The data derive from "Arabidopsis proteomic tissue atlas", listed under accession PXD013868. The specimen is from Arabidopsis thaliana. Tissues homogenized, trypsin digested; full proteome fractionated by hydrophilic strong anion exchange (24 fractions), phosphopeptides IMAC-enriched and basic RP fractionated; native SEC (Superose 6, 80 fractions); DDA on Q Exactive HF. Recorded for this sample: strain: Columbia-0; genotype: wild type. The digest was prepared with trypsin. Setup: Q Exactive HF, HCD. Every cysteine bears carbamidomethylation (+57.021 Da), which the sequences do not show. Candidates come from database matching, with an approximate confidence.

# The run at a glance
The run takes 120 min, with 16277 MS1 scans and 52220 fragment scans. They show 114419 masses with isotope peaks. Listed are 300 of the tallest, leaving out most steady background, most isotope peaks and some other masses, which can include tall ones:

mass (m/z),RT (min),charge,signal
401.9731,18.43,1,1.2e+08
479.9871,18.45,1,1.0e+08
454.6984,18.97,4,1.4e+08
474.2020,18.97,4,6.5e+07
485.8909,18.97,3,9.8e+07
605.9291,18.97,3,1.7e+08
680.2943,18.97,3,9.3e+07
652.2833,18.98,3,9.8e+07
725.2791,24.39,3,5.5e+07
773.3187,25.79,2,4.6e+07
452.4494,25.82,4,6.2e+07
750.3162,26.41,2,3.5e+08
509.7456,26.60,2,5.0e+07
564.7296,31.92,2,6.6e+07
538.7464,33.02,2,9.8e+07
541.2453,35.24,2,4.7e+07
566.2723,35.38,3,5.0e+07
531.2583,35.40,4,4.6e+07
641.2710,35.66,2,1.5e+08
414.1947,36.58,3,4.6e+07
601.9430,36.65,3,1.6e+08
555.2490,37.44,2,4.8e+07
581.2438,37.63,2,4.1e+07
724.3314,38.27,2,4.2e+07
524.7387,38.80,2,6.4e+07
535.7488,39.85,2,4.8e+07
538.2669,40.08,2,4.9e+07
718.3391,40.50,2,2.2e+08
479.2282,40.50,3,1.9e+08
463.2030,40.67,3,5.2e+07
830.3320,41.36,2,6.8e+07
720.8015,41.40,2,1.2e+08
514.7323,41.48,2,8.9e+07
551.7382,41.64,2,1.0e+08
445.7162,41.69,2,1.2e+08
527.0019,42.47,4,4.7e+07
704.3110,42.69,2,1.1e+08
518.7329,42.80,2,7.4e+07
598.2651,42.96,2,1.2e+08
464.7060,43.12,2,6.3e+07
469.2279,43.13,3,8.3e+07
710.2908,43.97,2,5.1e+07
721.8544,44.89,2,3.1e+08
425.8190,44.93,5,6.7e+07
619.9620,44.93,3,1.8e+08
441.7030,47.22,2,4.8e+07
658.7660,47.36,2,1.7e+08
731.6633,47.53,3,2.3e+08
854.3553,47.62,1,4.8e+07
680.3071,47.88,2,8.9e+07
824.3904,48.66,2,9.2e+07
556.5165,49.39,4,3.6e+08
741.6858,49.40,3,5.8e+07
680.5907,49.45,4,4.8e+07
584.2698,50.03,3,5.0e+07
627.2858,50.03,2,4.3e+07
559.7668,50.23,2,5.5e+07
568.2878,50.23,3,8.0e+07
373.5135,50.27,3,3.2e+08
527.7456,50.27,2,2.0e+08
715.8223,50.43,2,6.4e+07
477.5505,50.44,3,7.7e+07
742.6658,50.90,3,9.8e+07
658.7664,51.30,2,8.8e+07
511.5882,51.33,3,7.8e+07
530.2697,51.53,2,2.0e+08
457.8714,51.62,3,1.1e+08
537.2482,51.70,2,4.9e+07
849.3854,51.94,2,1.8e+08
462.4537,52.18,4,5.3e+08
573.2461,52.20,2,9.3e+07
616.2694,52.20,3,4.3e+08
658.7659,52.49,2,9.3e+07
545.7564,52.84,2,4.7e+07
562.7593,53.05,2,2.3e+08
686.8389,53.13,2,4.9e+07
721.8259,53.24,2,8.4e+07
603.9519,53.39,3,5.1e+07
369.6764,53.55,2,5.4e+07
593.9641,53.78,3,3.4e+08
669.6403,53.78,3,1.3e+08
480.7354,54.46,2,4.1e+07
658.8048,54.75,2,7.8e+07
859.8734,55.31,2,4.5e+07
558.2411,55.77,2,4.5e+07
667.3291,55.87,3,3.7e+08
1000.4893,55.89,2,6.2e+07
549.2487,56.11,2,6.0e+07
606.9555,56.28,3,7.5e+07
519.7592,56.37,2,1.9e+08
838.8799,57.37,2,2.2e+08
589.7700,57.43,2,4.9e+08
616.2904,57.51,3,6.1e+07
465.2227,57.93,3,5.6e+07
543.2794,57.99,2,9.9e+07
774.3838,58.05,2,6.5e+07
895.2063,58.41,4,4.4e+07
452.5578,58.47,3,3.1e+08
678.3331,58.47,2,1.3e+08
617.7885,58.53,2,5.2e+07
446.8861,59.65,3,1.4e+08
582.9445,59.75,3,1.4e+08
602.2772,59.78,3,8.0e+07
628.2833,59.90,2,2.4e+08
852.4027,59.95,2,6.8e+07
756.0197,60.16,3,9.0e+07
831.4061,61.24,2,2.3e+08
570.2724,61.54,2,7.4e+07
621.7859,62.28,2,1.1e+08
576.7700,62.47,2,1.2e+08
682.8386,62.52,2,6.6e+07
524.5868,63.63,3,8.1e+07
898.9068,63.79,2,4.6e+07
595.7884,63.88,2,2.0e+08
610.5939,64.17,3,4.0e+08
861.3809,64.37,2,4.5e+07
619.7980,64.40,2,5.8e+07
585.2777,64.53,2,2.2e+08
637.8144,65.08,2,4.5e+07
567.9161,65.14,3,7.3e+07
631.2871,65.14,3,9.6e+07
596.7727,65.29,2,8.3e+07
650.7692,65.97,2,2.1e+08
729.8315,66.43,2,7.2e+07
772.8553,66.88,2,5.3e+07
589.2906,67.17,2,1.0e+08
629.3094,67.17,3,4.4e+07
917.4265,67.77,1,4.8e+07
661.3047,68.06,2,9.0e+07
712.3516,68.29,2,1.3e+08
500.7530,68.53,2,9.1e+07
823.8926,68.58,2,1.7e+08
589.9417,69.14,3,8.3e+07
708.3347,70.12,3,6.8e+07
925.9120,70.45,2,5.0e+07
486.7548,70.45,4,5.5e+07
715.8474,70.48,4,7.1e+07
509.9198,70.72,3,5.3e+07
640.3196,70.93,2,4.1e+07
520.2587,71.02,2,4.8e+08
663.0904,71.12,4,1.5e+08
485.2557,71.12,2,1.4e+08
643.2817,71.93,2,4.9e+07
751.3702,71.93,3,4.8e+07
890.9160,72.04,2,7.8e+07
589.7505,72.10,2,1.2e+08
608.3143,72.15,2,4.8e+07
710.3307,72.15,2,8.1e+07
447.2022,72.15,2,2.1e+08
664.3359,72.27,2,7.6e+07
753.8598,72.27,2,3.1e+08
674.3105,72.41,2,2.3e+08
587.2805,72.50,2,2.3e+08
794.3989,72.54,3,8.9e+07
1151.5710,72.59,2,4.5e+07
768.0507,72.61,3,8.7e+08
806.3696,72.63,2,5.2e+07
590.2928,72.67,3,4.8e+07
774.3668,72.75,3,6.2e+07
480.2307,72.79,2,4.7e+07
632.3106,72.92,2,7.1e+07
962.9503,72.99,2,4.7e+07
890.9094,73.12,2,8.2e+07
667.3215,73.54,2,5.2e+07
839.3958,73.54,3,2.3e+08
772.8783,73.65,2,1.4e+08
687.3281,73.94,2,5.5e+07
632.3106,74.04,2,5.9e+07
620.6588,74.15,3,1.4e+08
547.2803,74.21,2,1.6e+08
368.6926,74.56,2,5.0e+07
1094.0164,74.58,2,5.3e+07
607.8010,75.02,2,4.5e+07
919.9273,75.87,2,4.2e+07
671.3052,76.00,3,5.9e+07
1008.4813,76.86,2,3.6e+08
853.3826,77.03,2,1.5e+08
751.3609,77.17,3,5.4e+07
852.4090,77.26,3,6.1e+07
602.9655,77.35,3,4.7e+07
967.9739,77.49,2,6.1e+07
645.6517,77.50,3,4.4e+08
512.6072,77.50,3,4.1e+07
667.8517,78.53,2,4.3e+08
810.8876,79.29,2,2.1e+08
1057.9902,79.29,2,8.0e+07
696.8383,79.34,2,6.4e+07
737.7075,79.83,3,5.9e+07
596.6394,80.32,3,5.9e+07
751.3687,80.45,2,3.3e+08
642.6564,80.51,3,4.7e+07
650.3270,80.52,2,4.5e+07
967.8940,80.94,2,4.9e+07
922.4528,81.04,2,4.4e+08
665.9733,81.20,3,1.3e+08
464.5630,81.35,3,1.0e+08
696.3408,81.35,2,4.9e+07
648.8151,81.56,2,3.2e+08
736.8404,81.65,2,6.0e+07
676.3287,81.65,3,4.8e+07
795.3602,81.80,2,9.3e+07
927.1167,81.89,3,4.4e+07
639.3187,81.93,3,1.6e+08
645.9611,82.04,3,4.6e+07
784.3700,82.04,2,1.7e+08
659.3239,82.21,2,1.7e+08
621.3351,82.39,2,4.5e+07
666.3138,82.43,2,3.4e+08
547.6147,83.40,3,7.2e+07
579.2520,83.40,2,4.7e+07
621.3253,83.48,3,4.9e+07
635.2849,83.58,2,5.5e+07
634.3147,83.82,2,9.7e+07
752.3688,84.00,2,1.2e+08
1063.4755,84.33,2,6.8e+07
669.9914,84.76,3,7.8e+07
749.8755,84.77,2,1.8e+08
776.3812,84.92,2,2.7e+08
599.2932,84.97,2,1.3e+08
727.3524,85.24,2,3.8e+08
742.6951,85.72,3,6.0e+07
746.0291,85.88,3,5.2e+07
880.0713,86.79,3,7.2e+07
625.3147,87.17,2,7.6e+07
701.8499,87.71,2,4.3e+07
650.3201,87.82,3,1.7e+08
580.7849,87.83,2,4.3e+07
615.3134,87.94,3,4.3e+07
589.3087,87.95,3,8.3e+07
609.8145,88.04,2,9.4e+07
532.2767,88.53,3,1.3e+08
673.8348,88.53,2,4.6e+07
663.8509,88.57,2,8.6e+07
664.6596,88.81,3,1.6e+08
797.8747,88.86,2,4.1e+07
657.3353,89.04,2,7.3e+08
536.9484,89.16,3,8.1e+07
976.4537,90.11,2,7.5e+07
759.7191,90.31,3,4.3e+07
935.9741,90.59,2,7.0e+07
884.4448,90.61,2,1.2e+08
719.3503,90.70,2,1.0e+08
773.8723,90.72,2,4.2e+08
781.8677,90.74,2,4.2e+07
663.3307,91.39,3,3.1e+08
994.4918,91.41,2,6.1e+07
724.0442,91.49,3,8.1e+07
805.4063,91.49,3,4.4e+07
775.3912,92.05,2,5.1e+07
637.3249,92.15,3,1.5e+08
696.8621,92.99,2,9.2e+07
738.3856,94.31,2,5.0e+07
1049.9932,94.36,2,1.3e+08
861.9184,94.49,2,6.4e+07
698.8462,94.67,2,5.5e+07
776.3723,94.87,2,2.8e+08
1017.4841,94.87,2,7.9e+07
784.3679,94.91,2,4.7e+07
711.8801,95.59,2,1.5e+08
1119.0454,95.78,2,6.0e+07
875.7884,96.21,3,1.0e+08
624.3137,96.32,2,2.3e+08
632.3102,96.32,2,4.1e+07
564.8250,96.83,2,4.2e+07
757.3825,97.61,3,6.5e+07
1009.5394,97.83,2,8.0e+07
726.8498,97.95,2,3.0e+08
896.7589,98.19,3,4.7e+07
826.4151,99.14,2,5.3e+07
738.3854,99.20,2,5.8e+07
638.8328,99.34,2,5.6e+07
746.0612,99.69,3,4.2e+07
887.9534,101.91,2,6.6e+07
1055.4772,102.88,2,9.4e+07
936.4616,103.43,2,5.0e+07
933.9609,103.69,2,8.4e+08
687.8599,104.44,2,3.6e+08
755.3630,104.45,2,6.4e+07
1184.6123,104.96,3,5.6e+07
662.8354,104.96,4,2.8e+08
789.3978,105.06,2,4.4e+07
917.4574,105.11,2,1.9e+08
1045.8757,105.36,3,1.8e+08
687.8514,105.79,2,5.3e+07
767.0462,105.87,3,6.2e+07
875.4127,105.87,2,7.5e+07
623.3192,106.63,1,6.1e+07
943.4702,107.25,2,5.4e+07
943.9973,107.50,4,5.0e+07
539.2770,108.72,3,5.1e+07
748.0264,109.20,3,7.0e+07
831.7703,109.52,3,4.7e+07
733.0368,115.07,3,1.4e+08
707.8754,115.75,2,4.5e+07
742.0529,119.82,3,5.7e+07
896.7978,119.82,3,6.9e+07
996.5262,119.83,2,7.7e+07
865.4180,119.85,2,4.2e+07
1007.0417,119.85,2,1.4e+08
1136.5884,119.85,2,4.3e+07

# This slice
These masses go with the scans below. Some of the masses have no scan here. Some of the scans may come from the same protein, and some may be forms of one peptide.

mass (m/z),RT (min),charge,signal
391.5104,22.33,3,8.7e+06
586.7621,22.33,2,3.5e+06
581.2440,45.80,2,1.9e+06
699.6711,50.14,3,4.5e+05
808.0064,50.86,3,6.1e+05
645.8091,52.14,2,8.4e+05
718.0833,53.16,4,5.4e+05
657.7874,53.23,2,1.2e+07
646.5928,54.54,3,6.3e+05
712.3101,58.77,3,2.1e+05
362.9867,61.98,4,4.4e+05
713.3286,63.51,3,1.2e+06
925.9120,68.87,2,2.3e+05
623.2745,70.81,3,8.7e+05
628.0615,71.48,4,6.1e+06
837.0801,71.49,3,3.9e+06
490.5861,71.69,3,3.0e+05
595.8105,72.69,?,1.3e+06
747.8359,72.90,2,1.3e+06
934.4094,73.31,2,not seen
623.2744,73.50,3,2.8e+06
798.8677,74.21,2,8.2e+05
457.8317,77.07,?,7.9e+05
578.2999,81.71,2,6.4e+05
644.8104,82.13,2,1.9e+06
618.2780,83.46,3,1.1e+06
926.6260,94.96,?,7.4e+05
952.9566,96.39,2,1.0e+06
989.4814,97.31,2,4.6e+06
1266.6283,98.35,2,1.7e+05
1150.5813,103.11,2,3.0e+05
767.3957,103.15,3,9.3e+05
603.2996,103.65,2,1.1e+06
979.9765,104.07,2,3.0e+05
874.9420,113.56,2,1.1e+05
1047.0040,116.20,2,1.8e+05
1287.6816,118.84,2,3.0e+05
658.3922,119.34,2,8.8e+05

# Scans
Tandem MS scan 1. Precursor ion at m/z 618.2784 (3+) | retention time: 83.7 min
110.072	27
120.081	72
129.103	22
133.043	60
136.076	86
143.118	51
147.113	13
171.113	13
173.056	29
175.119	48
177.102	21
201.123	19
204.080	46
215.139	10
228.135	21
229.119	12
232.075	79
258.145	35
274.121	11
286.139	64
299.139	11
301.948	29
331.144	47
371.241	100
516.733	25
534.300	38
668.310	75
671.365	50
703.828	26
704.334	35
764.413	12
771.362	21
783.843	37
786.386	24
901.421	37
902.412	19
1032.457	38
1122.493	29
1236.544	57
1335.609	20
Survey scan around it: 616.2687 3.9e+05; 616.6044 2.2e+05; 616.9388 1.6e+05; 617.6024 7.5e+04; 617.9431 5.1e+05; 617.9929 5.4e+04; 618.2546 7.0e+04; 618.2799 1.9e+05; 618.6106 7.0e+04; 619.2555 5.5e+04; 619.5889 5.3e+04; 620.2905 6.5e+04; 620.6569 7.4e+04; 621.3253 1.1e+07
Best match: N(+0.98)GLCAVGFMDDHYPVR selected as M+1
Match probability: 0.90
Runners-up: none close
Fragment ions:
immonium H: 110.072
immonium F: 120.081
immonium C(cam): 133.043
immonium Y: 136.076
int(GL-CO): 143.118
int(GL): 171.113
b2: 173.056
y1: 175.119
int(CA-CO): 204.080
int(AVG): 228.135
int(CA): 232.075
a3: 258.145
int(LC): 274.121
b3: 286.139
int(GLC): 331.144
y3: 371.241
y8++: 516.733
y4: 534.300
y11++: 668.310
y5: 671.365
y12++: 703.828
y12++ M+1: 704.334
y13++: 783.843
y6: 786.386
y7: 901.421
y8: 1032.457
y10: 1236.544
y11: 1335.609

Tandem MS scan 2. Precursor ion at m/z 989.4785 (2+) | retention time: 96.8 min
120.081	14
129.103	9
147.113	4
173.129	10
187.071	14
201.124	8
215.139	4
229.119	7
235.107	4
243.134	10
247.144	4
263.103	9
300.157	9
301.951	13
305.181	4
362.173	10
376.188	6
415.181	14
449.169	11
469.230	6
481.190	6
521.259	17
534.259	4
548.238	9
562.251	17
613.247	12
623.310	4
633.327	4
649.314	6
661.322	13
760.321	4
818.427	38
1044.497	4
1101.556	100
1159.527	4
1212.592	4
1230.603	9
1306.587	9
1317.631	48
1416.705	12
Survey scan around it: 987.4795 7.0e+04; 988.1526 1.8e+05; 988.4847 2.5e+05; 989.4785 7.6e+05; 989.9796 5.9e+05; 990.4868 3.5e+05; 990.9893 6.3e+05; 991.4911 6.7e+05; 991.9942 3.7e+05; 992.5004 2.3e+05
Best match: GEIDFVSEPWPSISESAK
Match probability: 0.99
Runners-up: none close
Fragment ions:
immonium F: 120.081
y1-H2O: 129.103
y1: 147.113
b2: 187.071
y2-NH3: 201.124
int(EI-CO): 215.139
int(ID): 229.119
int(DF-CO): 235.107
int(EI): 243.134
int(FV): 247.144
int(DF): 263.103
b3: 300.157
y3: 305.181
int(DFV): 362.173
int(IDF): 376.188
b4: 415.181
y5: 521.259
a5: 534.259
b5: 562.251
a6: 633.327
b6: 661.322
y8: 818.427
y10: 1101.556
y11-H2O: 1212.592
y11: 1230.603
y12: 1317.631
y13: 1416.705

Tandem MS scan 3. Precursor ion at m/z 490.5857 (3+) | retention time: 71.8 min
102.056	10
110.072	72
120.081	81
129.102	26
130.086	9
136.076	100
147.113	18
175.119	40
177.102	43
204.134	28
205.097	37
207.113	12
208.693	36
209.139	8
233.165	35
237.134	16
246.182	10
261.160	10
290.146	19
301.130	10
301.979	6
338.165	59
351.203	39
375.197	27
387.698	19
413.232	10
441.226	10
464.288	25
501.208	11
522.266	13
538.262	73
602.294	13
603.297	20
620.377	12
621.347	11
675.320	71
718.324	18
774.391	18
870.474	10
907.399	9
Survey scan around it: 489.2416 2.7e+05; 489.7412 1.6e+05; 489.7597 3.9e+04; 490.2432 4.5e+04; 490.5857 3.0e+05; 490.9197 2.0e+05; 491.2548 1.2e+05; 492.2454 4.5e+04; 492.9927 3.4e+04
Best match: YAEHVSYGVIFGK
Match probability: 0.99
Runners-up: none close
Fragment ions:
immonium E: 102.056
immonium H: 110.072
immonium F: 120.081
y1-H2O: 129.102
y1-NH3: 130.086
immonium Y: 136.076
y1: 147.113
y2: 204.134
a2: 207.113
y3: 351.203
y4: 464.288
b4: 501.208
y6: 620.377
y8: 870.474
b8: 907.399

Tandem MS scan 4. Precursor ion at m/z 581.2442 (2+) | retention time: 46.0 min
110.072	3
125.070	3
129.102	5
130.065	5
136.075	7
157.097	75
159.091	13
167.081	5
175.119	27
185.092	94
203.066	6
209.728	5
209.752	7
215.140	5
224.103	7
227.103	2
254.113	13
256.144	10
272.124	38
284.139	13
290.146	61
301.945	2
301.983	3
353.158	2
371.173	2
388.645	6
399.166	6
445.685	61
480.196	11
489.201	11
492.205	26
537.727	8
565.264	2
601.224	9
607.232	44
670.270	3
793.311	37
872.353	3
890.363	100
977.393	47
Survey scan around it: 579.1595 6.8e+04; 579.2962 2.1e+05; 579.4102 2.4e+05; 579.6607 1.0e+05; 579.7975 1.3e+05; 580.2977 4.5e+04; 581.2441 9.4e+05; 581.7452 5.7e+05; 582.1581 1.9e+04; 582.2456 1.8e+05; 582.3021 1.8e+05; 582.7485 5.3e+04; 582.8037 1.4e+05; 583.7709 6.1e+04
Best match: SPSPWDSDDR
Match probability: 0.99
Runners-up: none close
Fragment ions:
a2: 157.097
immonium W: 159.091
b2-H2O: 167.081
y1: 175.119
b2: 185.092
int(DS): 203.066
b3-H2O: 254.113
int(PW-CO): 256.144
b3: 272.124
int(PW): 284.139
y2: 290.146
int(SPW-H2O): 353.158
int(SPW): 371.173
y6-NH3++: 388.645
int(PWD): 399.166
y7++: 445.685
y8-H2O++: 480.196
y8++: 489.201
y4: 492.205
y9++: 537.727
int(PWDSD): 601.224
y5: 607.232
y6: 793.311
y7: 890.363
y8: 977.393

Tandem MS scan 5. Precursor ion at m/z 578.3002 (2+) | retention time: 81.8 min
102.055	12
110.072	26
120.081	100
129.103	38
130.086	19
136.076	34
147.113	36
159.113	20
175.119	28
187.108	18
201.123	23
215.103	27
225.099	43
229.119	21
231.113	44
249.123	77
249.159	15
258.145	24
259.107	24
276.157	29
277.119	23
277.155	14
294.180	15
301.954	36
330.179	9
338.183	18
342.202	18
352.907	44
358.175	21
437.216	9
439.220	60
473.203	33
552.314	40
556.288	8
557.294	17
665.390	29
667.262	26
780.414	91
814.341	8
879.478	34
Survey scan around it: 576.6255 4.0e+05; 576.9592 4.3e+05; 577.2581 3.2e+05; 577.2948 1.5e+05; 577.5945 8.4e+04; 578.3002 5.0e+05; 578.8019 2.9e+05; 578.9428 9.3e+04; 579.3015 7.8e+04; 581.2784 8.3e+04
Best match: EFVDIIYEK
Match probability: 0.99
Runners-up: none close
Fragment ions:
a1: 102.055
immonium F: 120.081
y1-H2O: 129.103
y1-NH3: 130.086
immonium Y: 136.076
y1: 147.113
int(VD-CO): 187.108
int(DI-CO): 201.123
int(VD): 215.103
int(DI): 229.119
a2: 249.123
int(IY-CO): 249.159
y2-H2O: 258.145
b2-H2O: 259.107
y2: 276.157
b2: 277.119
int(IY): 277.155
int(DII): 342.202
b3-H2O: 358.175
y3: 439.220
b4-H2O: 473.203
y5: 665.390
y6: 780.414
y7: 879.478

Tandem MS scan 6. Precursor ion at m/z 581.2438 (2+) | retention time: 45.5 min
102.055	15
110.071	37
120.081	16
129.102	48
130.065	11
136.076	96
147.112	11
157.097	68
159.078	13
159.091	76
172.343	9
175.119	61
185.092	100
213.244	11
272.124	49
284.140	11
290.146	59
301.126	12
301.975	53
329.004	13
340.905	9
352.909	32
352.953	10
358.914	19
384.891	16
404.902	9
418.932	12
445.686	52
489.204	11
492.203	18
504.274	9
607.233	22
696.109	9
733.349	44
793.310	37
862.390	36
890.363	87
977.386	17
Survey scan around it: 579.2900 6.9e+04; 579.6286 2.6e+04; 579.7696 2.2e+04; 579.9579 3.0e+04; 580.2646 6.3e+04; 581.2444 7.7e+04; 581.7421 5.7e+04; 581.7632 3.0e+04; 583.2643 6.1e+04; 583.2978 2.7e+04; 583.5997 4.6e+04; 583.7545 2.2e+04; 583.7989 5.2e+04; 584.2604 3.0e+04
Same precursor as scan 4. Shared peaks include scan 4's y2, y4, y5, y6, y7, y7++, y8 and y8++.
Best match: SPSPWDSDDR
Match probability: 0.99
Runners-up: none close
Fragment ions:
a2: 157.097
immonium W: 159.091
y1: 175.119
b2: 185.092
b3: 272.124
int(PW): 284.140
y2: 290.146
y7++: 445.686
y8++: 489.204
y4: 492.203
y5: 607.233
y6: 793.310
y7: 890.363
y8: 977.386

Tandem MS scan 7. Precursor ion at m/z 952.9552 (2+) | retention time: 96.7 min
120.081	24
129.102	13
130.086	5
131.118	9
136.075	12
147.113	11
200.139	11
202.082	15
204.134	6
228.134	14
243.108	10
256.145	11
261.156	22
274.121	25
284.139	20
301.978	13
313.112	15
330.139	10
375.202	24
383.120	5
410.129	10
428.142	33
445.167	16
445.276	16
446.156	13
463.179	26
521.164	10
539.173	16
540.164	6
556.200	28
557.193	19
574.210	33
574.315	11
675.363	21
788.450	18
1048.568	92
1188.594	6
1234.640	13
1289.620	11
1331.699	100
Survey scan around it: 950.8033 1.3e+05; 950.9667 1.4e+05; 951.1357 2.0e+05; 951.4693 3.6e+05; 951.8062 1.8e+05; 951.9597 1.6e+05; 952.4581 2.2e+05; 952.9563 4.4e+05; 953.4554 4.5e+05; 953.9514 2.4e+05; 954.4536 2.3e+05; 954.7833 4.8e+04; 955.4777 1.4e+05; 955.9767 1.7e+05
Best match: EDSNQPWPYLTEALNK
Match probability: 0.99
Runners-up: none close
Fragment ions:
y1-H2O: 129.102
y1-NH3: 130.086
immonium Y: 136.075
y1: 147.113
int(LN-CO): 200.139
int(SN): 202.082
int(LN): 228.134
int(NQ): 243.108
int(PW-CO): 256.145
y2: 261.156
int(PW): 284.139
int(SNQ): 330.139
b4-H2O: 428.142
int(DSNQ): 445.167
y4: 445.276
b4: 446.156
b5-H2O: 556.200
b5: 574.210
y5: 574.315
y6: 675.363
y7: 788.450
y9: 1048.568
y10: 1234.640
y11: 1331.699

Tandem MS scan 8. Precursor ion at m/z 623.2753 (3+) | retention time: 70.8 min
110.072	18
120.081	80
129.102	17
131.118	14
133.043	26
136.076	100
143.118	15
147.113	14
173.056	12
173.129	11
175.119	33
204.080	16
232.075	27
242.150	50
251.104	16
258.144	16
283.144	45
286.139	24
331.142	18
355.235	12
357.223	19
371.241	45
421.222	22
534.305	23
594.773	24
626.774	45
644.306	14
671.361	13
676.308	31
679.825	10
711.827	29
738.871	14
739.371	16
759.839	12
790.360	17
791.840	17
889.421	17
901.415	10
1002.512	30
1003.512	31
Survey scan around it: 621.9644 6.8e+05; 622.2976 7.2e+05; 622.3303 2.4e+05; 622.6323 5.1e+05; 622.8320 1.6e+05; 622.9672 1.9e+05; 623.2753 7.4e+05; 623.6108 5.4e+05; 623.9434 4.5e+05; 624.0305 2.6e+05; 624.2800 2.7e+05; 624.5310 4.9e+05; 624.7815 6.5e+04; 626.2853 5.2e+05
Best match: N(+0.98)GLCAVGFM(+15.99)DDHYPVR
Match probability: 0.98
Runners-up: none close
Fragment ions:
immonium H: 110.072
immonium F: 120.081
immonium C(cam): 133.043
immonium Y: 136.076
b2: 173.056
y1: 175.119
int(CA-CO): 204.080
int(CA): 232.075
a3: 258.144
b3: 286.139
int(GLC): 331.142
y3: 371.241
y4: 534.305
y10-CH4SO++: 594.773
y10++: 626.774
y11-CH4SO++: 644.306
y5: 671.361
y11++: 676.308
y12-CH4SO++: 679.825
y12++: 711.827
y13-CH4SO++: 759.839
y13++: 791.840
y7: 901.415

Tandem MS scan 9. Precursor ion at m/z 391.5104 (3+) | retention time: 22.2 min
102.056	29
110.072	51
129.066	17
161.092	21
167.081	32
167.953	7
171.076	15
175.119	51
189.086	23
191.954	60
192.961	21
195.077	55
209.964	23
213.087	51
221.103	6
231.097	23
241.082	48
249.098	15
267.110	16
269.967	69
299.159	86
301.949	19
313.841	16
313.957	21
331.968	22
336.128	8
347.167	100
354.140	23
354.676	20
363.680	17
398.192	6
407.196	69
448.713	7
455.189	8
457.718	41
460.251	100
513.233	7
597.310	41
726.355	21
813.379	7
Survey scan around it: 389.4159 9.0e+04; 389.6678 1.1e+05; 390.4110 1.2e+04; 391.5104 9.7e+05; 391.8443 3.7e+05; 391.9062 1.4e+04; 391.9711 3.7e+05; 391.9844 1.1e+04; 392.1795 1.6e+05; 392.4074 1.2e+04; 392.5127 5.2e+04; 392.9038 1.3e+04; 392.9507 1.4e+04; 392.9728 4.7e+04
Best match: EETSEHLGDR
Match probability: 0.99
Runners-up: none close
Fragment ions:
a1: 102.056
immonium H: 110.072
int(TS-CO): 161.092
int(TS-H2O): 171.076
y1: 175.119
int(TS): 189.086
a2: 231.097
b2-H2O: 241.082
int(EH-H2O): 249.098
int(EH): 267.110
y5++: 299.159
int(SEH-H2O): 336.128
y3: 347.167
int(SEH): 354.140
y6-H2O++: 354.676
y6++: 363.680
y7-H2O++: 398.192
y7++: 407.196
y8-H2O++: 448.713
int(TSEH): 455.189
y8++: 457.718
y4: 460.251
y9-H2O++: 513.233
y5: 597.310
y6: 726.355
y7: 813.379

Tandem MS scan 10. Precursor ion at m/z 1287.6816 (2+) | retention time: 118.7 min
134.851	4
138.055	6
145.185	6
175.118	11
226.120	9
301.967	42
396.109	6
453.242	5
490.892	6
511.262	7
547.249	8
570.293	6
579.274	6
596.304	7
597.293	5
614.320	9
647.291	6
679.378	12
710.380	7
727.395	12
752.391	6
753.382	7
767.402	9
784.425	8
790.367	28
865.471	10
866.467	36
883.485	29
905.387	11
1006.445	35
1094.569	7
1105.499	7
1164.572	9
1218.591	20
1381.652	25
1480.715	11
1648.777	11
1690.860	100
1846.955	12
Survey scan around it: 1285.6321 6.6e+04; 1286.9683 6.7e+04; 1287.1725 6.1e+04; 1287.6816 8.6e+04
Best match: LLEGSNIGVPLVYLVTDGSVENER selected as M+1
Match probability: 0.99
Runners-up: none close
Fragment ions:
y1: 175.118
y4: 547.249
b6-H2O: 596.304
b6-NH3: 597.293
b6: 614.320
b7-NH3: 710.380
b7: 727.395
b8-NH3: 767.402
b8: 784.425
y7: 790.367
b9-H2O: 865.471
b9-NH3: 866.467
b9: 883.485
y8: 905.387
y9: 1006.445
y10: 1105.499
y11: 1218.591
y12: 1381.652
y13: 1480.715
y15: 1690.860
y17: 1846.955

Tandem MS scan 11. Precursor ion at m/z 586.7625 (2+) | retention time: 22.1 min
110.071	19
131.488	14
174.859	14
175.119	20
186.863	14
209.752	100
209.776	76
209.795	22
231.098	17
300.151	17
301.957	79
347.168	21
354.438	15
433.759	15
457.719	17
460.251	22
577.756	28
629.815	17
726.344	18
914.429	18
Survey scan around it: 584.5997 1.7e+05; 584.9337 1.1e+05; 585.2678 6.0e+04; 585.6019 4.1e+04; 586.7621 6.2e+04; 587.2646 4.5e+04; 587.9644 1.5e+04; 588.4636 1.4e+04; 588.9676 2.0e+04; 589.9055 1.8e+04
Same neutral mass as scan 9, at another charge and at about the same time. The peaks in common include scan 9's y1, y3, y4, y6 and y8++.
Best match: EETSEHLGDR
Match probability: 0.99
Runners-up: none close
Fragment ions:
immonium H: 110.071
y1: 175.119
a2: 231.098
y3: 347.168
y8++: 457.719
y4: 460.251
precursor-H2O++: 577.756
y6: 726.344
y8: 914.429

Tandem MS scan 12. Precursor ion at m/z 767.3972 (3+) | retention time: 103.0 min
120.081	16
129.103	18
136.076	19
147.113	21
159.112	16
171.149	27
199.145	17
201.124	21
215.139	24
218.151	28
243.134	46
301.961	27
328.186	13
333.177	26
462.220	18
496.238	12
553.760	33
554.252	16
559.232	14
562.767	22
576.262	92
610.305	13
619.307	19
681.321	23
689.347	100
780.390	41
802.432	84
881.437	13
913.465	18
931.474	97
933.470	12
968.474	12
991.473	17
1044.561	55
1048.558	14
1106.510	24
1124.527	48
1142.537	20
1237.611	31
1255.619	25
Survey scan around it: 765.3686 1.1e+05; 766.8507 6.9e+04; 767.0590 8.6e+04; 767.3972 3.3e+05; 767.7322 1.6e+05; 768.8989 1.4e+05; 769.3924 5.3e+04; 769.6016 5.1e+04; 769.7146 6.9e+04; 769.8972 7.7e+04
Best match: SVEDHIVTSSSLLEILNEDAK selected as M+1
Match probability: 0.99
Runners-up: none close
Fragment ions:
y1-H2O: 129.103
y1: 147.113
a2: 159.112
y2-NH3: 201.124
int(LE-CO): 215.139
y2: 218.151
int(LE): 243.134
y3: 333.177
y4: 462.220
y5-NH3: 559.232
b11-H2O++: 562.767
y5: 576.262
b12-H2O++: 619.307
b6: 681.321
y6: 689.347
b7: 780.390
y7: 802.432
b8: 881.437
y8-H2O: 913.465
y8: 931.474
b9: 968.474
y9: 1044.561
b11-H2O: 1124.527
b11: 1142.537
b12-H2O: 1237.611
b12: 1255.619

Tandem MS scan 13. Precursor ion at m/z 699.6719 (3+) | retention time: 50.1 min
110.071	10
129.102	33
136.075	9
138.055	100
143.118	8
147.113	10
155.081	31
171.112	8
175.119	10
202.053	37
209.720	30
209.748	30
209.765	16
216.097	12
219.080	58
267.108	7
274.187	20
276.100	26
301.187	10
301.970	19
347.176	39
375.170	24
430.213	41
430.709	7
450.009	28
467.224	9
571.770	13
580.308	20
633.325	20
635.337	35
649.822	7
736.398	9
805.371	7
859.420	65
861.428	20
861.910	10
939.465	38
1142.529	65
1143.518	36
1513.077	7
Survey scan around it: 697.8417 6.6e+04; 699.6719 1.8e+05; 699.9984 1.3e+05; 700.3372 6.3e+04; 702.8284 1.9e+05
Best match: no peptide assigned
Several fragments fit a peptide of similar m/z: AM(+15.99)GVIVTHEPGEPETEEVR/3 at m/z 699.34, with y1 175.119, b2 219.080, y2 274.187, b3 276.100, b4 375.170, y5 633.325, y7 859.420, y10 1142.529

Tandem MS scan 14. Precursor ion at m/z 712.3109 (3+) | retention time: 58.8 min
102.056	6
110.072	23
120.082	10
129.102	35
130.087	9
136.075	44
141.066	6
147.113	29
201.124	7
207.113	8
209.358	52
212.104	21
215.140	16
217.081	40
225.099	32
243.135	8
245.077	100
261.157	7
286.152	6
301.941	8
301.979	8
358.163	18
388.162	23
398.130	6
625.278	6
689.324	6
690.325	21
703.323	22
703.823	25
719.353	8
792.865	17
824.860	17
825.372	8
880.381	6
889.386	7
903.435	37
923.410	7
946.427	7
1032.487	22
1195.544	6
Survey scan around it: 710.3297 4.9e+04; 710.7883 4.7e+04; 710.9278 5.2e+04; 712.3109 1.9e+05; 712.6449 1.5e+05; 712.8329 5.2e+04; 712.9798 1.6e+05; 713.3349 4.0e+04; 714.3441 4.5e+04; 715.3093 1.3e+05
Best match: DELESAM(+15.99)KEYGM(+15.99)GDEASIK
Match probability: 0.90
Runners-up: none close
Fragment ions:
immonium E: 102.056
y1-H2O: 129.102
y1-NH3: 130.087
immonium Y: 136.075
y1: 147.113
y4-NH3++: 201.124
a2: 217.081
b2: 245.077
b3: 358.163
y7: 719.353
y15-CH4SO++: 792.865
y15++: 824.860
y16-H2O++: 880.381
y16++: 889.386
y9: 923.410
Apparently also in the isolation window: GTAYENVEDLGEK/2 at m/z 712.83, with y6 690.325, y8 903.435, y9 1032.487, y10 1195.544

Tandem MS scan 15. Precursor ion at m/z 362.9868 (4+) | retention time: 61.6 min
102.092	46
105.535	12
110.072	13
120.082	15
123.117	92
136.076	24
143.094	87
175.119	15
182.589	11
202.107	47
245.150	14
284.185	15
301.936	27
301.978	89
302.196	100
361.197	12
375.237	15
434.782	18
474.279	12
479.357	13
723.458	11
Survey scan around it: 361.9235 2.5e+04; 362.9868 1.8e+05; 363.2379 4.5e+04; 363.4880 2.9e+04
Best match: unknown

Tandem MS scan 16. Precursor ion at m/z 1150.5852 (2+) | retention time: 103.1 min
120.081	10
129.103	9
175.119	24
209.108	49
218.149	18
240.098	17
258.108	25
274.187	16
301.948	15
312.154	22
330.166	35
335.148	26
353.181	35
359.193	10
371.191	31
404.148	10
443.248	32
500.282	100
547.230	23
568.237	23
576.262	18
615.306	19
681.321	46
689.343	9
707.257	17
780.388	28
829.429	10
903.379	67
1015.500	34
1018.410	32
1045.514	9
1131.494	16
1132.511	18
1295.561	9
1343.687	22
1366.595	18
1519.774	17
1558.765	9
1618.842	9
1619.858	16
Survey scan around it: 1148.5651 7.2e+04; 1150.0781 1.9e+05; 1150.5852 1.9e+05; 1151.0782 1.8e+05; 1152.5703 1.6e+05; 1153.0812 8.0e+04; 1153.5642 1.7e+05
Best match: SVEDHIVTSSSLLEILNEDAK selected as M+1
Match probability: 0.90
Runners-up: none close
Fragment ions:
y1-H2O: 129.103
y2: 218.149
b5: 568.237
y5: 576.262
b6: 681.321
y6: 689.343
b7: 780.388
y14: 1519.774
y15: 1618.842
y15 M+1: 1619.858

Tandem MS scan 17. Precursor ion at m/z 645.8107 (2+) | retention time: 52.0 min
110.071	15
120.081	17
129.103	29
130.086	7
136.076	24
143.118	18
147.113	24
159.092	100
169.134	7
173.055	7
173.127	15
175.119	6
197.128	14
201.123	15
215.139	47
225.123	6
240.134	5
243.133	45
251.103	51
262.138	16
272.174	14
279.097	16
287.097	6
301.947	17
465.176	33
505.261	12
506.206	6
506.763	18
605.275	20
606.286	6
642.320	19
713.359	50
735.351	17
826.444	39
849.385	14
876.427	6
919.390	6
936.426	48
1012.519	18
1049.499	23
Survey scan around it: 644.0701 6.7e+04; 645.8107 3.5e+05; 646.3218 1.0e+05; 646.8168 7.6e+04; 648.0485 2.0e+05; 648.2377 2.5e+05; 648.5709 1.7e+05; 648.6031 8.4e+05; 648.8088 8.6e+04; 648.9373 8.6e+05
Best match: DYWIAHQTEK
Match probability: 0.99
Runners-up: none close
Fragment ions:
immonium H: 110.071
y1-H2O: 129.103
y1-NH3: 130.086
immonium Y: 136.076
y1: 147.113
immonium W: 159.092
a2: 251.103
b2: 279.097
b3: 465.176
y4: 505.261
y8++: 506.763
y5: 642.320
y6: 713.359
y7: 826.444
y8: 1012.519

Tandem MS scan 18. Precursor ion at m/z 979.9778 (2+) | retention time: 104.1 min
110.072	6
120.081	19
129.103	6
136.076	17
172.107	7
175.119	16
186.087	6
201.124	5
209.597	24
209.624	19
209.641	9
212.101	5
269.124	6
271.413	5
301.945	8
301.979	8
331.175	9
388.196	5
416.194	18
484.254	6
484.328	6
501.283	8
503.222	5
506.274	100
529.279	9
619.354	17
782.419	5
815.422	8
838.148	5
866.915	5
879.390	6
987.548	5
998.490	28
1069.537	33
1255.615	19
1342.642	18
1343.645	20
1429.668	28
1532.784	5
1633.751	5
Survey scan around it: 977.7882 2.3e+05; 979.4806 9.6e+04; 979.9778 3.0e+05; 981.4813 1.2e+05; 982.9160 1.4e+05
Best match: IGGPGFSSWASEYLPAYR selected as M+1
Match probability: 0.99
Runners-up: none close
Fragment ions:
immonium F: 120.081
immonium Y: 136.076
y1: 175.119
int(GGP): 212.101
int(GGPG): 269.124
a6: 501.283
y4: 506.274
b6: 529.279
y5: 619.354
y6: 782.419
y8: 998.490
y9: 1069.537
y10: 1255.615
y11: 1342.642
y11 M+1: 1343.645
y12: 1429.668
y14: 1633.751

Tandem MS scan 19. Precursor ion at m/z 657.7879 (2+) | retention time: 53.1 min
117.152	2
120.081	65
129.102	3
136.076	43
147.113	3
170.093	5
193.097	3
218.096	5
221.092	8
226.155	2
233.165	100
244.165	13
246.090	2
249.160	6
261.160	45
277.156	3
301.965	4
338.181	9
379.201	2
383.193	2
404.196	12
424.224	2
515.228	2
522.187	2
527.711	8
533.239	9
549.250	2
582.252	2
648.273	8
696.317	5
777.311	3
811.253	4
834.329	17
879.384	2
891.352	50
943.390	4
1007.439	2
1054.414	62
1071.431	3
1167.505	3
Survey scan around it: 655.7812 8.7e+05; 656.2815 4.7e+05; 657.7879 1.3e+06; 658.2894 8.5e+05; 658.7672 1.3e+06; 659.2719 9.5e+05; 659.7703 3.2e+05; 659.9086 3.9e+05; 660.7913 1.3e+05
Best match: FLYGGEDECPK
Match probability: 0.99
Runners-up: none close
Fragment ions:
immonium F: 120.081
y1-H2O: 129.102
immonium Y: 136.076
y1: 147.113
int(YG-CO): 193.097
int(YG): 221.092
y2-H2O: 226.155
a2: 233.165
y2: 244.165
int(LY-CO): 249.160
b2: 261.160
int(LY): 277.156
y3: 404.196
b3: 424.224
y4-H2O: 515.228
y9++: 527.711
y4: 533.239
y5: 648.273
y6: 777.311
y7: 834.329
y8: 891.352
y9: 1054.414
y10: 1167.505

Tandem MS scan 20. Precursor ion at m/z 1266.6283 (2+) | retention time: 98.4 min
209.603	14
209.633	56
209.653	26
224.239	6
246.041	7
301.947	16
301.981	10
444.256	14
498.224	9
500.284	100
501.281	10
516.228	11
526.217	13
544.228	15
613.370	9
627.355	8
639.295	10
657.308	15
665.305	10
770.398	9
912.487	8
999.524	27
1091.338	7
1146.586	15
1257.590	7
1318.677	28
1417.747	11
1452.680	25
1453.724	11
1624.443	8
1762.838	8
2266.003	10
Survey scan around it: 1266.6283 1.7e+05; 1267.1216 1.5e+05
Best match: EEDGILIDTEVTAFSNGQLPQQK
Match probability: 0.90
Runners-up: none close
Fragment ions:
y4: 500.284
a5: 516.228
b5-H2O: 526.217
b5: 544.228
y5: 613.370
b6-H2O: 639.295
b6: 657.308
b7: 770.398
y8: 912.487
y9: 999.524
y10: 1146.586
y12: 1318.677
y13: 1417.747
y16: 1762.838

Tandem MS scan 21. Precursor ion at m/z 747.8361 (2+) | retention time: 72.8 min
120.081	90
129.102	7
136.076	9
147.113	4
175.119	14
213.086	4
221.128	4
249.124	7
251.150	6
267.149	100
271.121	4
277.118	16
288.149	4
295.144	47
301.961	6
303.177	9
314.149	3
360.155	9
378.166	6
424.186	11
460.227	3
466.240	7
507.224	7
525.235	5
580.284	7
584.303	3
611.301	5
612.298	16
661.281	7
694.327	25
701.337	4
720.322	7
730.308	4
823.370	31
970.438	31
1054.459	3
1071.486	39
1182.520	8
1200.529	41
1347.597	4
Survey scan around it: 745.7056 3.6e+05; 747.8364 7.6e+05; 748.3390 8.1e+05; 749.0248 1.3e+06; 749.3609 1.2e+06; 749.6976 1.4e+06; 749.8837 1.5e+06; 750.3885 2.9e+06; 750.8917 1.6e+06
Best match: FFETFENNYQR
Match probability: 0.99
Runners-up: none close
Fragment ions:
immonium F: 120.081
immonium Y: 136.076
y1: 175.119
int(TF-CO): 221.128
int(TF): 249.124
a2: 267.149
int(FE): 277.118
b2: 295.144
y2: 303.177
int(FET-H2O): 360.155
int(FET): 378.166
b3: 424.186
y3: 466.240
b4-H2O: 507.224
b4: 525.235
y4: 580.284
y5: 694.327
y6: 823.370
y7: 970.438
y8-NH3: 1054.459
y8: 1071.486
y9-H2O: 1182.520
y9: 1200.529
y10: 1347.597

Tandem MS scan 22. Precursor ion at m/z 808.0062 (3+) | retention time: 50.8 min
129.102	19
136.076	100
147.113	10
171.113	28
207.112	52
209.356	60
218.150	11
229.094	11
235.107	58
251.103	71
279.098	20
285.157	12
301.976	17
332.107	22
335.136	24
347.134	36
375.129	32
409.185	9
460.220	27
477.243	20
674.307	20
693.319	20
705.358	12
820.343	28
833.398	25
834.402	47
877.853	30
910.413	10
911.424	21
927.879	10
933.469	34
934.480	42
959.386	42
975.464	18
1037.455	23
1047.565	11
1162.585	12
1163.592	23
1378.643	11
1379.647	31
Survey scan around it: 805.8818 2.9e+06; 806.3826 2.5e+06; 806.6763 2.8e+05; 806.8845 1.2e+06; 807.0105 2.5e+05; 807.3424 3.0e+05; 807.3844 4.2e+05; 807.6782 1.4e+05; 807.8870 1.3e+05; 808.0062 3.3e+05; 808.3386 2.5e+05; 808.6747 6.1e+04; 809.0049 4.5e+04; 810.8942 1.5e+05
Best match: IGNGYYDGTNNTDSFEHQM(+15.99)SR
Match probability: 0.90
Runners-up: none close
Fragment ions:
immonium Y: 136.076
b2: 171.113
int(GNG): 229.094
b3: 285.157
int(NGY): 335.136
y3: 409.185
y5: 674.307
y14++: 820.343
y15++: 877.853
y16++: 959.386
y8: 1037.455

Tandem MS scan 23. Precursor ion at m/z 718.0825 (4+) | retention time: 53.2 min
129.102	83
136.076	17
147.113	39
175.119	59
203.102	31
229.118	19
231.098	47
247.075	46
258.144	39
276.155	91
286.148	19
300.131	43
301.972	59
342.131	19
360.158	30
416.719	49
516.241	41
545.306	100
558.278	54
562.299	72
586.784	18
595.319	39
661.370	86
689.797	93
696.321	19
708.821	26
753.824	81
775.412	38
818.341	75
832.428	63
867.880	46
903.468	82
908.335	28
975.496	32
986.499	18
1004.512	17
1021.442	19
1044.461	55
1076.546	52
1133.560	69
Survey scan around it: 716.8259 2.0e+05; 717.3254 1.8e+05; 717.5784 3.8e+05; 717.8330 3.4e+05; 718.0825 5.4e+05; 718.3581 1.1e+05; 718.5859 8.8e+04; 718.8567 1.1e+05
Best match: RYEIVNGATEVEGAPEDAKM(+15.99)DQGDEK selected as M+2
Match probability: 0.90
Runners-up: none close
Fragment ions:
y1-H2O: 129.102
immonium Y: 136.076
y1: 147.113
int(TE-CO): 203.102
int(EV): 229.118
int(TE): 231.098
y2-H2O: 258.144
y2: 276.155
int(PED): 342.131
b7++: 416.719
b10-H2O++: 558.278
b4: 562.299
b5: 661.370
y12++: 689.797
y14++: 753.824
b6: 775.412
y15++: 818.341
b7: 832.428
y16++: 867.880
b8: 903.468
b9-H2O: 986.499
b9: 1004.512
b10: 1133.560

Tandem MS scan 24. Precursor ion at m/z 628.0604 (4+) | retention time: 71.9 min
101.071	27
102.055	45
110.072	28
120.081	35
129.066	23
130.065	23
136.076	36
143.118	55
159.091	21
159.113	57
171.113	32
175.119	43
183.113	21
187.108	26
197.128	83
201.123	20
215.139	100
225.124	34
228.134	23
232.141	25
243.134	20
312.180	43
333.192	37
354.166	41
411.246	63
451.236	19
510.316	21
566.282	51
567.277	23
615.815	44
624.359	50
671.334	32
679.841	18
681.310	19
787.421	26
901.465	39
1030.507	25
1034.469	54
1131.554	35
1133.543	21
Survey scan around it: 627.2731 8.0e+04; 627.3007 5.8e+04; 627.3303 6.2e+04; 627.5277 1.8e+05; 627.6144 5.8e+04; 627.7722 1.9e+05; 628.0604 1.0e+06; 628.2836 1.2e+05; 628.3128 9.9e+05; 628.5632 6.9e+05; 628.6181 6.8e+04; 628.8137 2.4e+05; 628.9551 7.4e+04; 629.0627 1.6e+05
Best match: EIEVSHWGNVQVTENYNVVHR
Match probability: 0.99
Runners-up: none close
Fragment ions:
immonium Q: 101.071
a1: 102.055
immonium H: 110.072
immonium Y: 136.076
immonium W: 159.091
int(VS-CO): 159.113
y1: 175.119
int(VT-H2O): 183.113
int(VS): 187.108
int(VT): 201.123
a2: 215.139
b2-H2O: 225.124
int(VQ): 228.134
b2: 243.134
y2: 312.180
b3-H2O: 354.166
y3: 411.246
y7++: 451.236
y4: 510.316
y9++: 566.282
b10-H2O++: 567.277
y10++: 615.815
y5: 624.359
y11-NH3++: 671.334
y11++: 679.841
y6: 787.421
y7: 901.465
y8: 1030.507
b9-H2O: 1034.469
y9: 1131.554
b10-H2O: 1133.543

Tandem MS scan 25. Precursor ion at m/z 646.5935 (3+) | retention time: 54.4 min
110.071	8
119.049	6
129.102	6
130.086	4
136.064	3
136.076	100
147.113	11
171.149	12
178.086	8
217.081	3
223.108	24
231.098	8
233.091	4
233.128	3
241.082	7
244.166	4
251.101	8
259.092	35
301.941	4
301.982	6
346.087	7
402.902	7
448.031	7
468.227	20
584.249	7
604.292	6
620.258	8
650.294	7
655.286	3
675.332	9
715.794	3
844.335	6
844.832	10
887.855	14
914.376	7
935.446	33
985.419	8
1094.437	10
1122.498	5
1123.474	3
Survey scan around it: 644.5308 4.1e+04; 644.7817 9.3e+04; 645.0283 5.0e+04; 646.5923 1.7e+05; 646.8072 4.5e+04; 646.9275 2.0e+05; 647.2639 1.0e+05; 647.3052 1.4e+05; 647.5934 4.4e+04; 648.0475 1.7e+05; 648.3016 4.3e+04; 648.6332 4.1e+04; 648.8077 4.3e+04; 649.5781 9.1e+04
Best match: YSEECFHACVAGCGYK
Match probability: 0.99
Runners-up: none close
Fragment ions:
immonium H: 110.071
y1-H2O: 129.102
y1-NH3: 130.086
immonium Y: 136.076
y1: 147.113
int(SE): 217.081
a2: 223.108
int(EE-CO): 231.098
b2-H2O: 233.091
int(EE-H2O): 241.082
b2: 251.101
int(EE): 259.092
y5: 584.249
y6: 655.286
y14++: 844.335
y14++ M+1: 844.832
y15++: 887.855
y8: 914.376
y9: 985.419

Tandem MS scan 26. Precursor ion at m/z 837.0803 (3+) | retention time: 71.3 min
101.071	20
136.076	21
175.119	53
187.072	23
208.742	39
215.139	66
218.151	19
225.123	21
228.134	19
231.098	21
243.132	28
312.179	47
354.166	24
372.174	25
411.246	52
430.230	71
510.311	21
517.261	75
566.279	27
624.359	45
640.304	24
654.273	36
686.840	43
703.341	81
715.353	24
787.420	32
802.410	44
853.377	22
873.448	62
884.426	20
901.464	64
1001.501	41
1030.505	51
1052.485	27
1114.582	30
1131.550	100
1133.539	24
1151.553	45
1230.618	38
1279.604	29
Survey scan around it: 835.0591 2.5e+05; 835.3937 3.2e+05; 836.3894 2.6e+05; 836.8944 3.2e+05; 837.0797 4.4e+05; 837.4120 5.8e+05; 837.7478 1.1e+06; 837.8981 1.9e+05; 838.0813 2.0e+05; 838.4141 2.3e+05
The same neutral mass as scan 24, in a different charge state. Shared peaks include scan 24's y3, y4, y5, y6, y7, y8, y9 and y9++.
Best match: EIEVSHWGNVQVTENYNVVHR
Match probability: 0.99
Runners-up: none close
Fragment ions:
immonium Q: 101.071
immonium Y: 136.076
y1: 175.119
a2: 215.139
b2-H2O: 225.123
int(VQ): 228.134
int(TE): 231.098
b2: 243.132
y2: 312.179
b3-H2O: 354.166
b3: 372.174
y3: 411.246
y4: 510.311
y9++: 566.279
y5: 624.359
b11++: 640.304
y6: 787.420
y7-NH3: 884.426
y7: 901.464
y8: 1030.505
b9: 1052.485
y9: 1131.550
b10-H2O: 1133.539
b10: 1151.553
y10: 1230.618
b11: 1279.604

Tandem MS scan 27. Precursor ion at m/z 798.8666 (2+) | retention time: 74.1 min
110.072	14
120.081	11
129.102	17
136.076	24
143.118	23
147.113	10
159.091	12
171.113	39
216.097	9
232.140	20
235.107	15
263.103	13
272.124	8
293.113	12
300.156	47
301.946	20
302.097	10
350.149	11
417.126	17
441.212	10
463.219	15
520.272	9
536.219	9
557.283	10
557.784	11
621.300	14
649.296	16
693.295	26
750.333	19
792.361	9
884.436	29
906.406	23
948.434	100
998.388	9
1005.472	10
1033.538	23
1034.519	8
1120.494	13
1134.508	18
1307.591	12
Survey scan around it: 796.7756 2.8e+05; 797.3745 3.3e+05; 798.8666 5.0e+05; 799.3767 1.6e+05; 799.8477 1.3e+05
Best match: GLEYWPTPM(+15.99)EETK
Match probability: 0.99
Runners-up: none close
Fragment ions:
y1-H2O: 129.102
immonium Y: 136.076
a2: 143.118
y1: 147.113
immonium W: 159.091
b2: 171.113
int(EY): 293.113
b3: 300.156
int(YW): 350.149
b4: 463.219
a5: 621.300
b5: 649.296
y6: 750.333
y8-CH4SO: 884.436
y8: 948.434
y9: 1134.508

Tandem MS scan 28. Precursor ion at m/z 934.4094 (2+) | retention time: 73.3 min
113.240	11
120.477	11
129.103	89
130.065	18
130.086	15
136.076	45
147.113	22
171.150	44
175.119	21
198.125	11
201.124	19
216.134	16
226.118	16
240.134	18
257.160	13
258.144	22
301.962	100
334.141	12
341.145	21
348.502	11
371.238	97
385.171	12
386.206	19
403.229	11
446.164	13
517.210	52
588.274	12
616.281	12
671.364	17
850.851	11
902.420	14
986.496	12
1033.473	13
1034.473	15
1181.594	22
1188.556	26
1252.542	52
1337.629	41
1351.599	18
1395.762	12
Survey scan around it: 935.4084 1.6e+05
The same neutral mass as scan 8, in a different charge state, but 3 min later. The peaks in common include that scan's y1, y3 and y5.
Best match: N(+0.98)GLCAVGFM(+15.99)DDHYPVR
Match probability: 0.80
Runners-up: none close
Fragment ions:
immonium Y: 136.076
y1: 175.119
y2-NH3: 257.160
a3: 258.144
y3: 371.238
b4: 446.164
b5: 517.210
b6: 616.281
y5: 671.364
y10: 1252.542
y11: 1351.599

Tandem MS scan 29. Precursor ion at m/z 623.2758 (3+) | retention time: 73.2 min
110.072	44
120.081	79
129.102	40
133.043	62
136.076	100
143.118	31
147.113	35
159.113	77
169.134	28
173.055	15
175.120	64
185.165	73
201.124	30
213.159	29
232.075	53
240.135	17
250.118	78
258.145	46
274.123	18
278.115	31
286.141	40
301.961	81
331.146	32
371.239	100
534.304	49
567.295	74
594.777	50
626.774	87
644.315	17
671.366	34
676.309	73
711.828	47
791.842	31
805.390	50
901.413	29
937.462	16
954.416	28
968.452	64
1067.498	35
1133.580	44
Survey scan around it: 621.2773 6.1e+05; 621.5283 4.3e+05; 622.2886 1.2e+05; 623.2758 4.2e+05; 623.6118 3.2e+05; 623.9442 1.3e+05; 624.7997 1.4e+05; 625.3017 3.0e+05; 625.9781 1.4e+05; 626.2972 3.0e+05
Same precursor as scan 8, but 2 min later. The peaks in common include scan 8's y3, y4, y5, y7, y10++, y11++, y12++ and y13++.
Best match: N(+0.98)GLCAVGFM(+15.99)DDHYPVR
Match probability: 0.90
Runners-up: none close
Fragment ions:
immonium H: 110.072
immonium F: 120.081
immonium C(cam): 133.043
immonium Y: 136.076
b2: 173.055
y1: 175.120
int(CA): 232.075
a3: 258.145
int(LC): 274.123
b3: 286.141
int(GLC): 331.146
y3: 371.239
y4: 534.304
y10-CH4SO++: 594.777
y10++: 626.774
y5: 671.366
y11++: 676.309
y12++: 711.828
y13++: 791.842
y7: 901.413

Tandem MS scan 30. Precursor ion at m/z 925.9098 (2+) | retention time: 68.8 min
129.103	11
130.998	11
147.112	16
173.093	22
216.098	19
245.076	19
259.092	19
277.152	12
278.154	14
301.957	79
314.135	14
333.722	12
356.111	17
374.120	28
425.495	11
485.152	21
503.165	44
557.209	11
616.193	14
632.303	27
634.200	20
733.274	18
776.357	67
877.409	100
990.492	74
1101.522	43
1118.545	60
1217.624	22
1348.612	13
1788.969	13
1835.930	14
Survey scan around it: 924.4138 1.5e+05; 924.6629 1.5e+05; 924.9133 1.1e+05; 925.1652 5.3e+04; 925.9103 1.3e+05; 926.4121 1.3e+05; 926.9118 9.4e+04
Best match: EDEEMVQITGSPDAAMK
Match probability: 0.99
Runners-up: none close
Fragment ions:
y1-H2O: 129.103
y1: 147.112
b2: 245.076
int(EE): 259.092
y2: 278.154
b3-H2O: 356.111
b3: 374.120
b4-H2O: 485.152
b4: 503.165
b5-H2O: 616.193
y6: 632.303
b5: 634.200
b6: 733.274
y8: 776.357
y9: 877.409
y10: 990.492
y11-NH3: 1101.522
y11: 1118.545
y12: 1217.624

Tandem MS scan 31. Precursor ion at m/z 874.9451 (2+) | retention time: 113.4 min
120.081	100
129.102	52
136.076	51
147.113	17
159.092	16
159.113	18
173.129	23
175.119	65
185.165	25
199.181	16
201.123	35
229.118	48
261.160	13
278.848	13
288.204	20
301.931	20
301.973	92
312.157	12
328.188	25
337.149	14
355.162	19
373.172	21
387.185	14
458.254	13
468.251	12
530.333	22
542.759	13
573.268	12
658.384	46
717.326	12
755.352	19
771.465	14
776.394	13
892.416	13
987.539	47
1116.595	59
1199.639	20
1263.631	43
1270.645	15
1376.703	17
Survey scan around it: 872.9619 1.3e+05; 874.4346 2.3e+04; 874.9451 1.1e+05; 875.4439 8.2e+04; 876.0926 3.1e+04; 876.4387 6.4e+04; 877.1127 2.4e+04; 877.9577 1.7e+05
Best match: VGSELM(+15.99)ESEIQELLR
Match probability: 0.99
Runners-up: none close
Fragment ions:
a2: 129.102
y1: 175.119
y2: 288.204
b4-H2O: 355.162
b4: 373.172
int(GSEL): 387.185
b5-H2O: 468.251
y4: 530.333
y5: 658.384
y6: 771.465
y8: 987.539
y9: 1116.595
y10: 1263.631
y11: 1376.703

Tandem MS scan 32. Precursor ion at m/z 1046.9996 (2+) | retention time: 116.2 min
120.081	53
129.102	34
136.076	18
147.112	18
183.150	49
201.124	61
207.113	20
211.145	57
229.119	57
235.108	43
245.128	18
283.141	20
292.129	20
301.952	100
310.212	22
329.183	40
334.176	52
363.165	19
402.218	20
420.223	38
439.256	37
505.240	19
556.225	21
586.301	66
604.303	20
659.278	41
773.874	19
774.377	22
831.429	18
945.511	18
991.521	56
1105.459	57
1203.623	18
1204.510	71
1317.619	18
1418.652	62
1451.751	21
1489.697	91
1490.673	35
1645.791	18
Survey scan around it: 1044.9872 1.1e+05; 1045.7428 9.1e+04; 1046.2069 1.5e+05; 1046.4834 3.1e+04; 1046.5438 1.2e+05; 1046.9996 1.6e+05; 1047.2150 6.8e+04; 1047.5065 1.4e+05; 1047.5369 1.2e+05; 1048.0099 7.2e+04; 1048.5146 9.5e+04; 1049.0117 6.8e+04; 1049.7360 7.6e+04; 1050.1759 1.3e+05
Best match: AATGFGVATLVEW(+31.99)VQNHSSS
Match probability: 0.40
Runners-up: none close
Fragment ions:
immonium F: 120.081
b4-H2O: 283.141
int(GVAT): 329.183
int(TGFG): 363.165
b6: 505.240
b7-H2O: 586.301
b7: 604.303
y6: 659.278
y9: 1105.459
y10: 1204.510
y11: 1317.619
y12: 1418.652
y13: 1489.697
y15: 1645.791

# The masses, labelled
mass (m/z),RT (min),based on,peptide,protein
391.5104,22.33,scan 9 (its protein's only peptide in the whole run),EETSEHLGDR,At2g19010 (rests on one peptide)
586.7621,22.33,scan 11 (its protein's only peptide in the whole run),EETSEHLGDR,At2g19010 (rests on one peptide)
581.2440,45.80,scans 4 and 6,SPSPWDSDDR,T10D10.3
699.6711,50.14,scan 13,unknown,-
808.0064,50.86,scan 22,IGNGYYDGTNNTDSFEHQM(+15.99)SR,T10D10.3
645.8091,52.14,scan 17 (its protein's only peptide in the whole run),DYWIAHQTEK,hypothetical protein (A0A7G2DZT1) (rests on one peptide)
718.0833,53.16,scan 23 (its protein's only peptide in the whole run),RYEIVNGATEVEGAPEDAKM(+15.99)DQGDEK selected as M+2,NAP1;3 (rests on one peptide)
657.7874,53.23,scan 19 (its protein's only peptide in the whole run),FLYGGEDECPK,EDA30 (rests on one peptide)
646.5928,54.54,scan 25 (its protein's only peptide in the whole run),YSEECFHACVAGCGYK,Defensin-like protein (A0A178UY58) (rests on one peptide)
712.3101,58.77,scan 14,DELESAM(+15.99)KEYGM(+15.99)GDEASIK,CPK21 (or a close relative)
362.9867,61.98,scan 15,unknown,-
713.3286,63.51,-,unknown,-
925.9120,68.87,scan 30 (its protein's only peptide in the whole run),EDEEMVQITGSPDAAMK,K Homology domain-containing protein (A0A178W8B4) (rests on one peptide)
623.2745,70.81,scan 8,N(+0.98)GLCAVGFM(+15.99)DDHYPVR,YKT61 (or a close relative)
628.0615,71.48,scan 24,EIEVSHWGNVQVTENYNVVHR,OST1A
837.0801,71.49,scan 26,EIEVSHWGNVQVTENYNVVHR,OST1A
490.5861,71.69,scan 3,YAEHVSYGVIFGK,LAP2
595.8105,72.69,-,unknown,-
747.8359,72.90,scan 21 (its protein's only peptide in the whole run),FFETFENNYQR,NSH3 (rests on one peptide)
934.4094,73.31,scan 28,N(+0.98)GLCAVGFM(+15.99)DDHYPVR (uncertain),"YKT61 (or a close relative), if the peptide is right"
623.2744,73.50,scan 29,N(+0.98)GLCAVGFM(+15.99)DDHYPVR,YKT61 (or a close relative)
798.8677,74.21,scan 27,GLEYWPTPM(+15.99)EETK,NQR
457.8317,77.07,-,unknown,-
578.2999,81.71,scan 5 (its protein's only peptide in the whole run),EFVDIIYEK,MENB (rests on one peptide)
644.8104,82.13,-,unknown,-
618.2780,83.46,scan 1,N(+0.98)GLCAVGFMDDHYPVR selected as M+1,YKT61 (or a close relative)
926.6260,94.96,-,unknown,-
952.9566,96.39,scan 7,EDSNQPWPYLTEALNK,YKT61
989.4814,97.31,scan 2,GEIDFVSEPWPSISESAK,CPK21
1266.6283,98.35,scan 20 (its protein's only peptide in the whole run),EEDGILIDTEVTAFSNGQLPQQK,CLPB3 (rests on one peptide)
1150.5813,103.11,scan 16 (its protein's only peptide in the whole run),SVEDHIVTSSSLLEILNEDAK selected as M+1,ANU10 (rests on one peptide)
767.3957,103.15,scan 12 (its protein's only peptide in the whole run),SVEDHIVTSSSLLEILNEDAK selected as M+1,ANU10 (rests on one peptide)
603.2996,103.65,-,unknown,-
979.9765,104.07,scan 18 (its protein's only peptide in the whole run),IGGPGFSSWASEYLPAYR selected as M+1,ANU10 (rests on one peptide)
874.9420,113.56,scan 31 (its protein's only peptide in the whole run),VGSELM(+15.99)ESEIQELLR,CPK12 (rests on one peptide)
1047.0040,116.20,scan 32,AATGFGVATLVEW(+31.99)VQNHSSS (only a guess),"LAP2, if the peptide is right"
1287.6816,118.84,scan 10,LLEGSNIGVPLVYLVTDGSVENER selected as M+1,T10D10.3
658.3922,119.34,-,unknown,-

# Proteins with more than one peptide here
- Scans 1, 7, 8 and 29: 2 peptides of VAMP-like protein YKT61 (YKT61, Q9ZRD6). These scans cover residues 74-89 and 115-130 of its 199 residues. 1 of the peptides could also come from a close relative. Scan 28 may belong here too.
- Scans 2 and 14: 2 peptides of Calcium-dependent protein kinase 21 (CPK21, Q9ZSA2). These scans cover residues 295-312 and 475-493 of its 531 residues. 1 of the peptides could also come from a close relative.
- Scans 4, 6, 10 and 22: 3 peptides of Uncharacterized protein T10D10.3 (T10D10.3, Q9C9E8). These scans cover residues 298-307, 417-440 and 481-501 of its 758 residues.
- Scans 12, 16 and 18: 2 peptides of Deneddylase (ANU10, Q84TH8). These scans cover residues 309-326 and 505-525 of its 614 residues.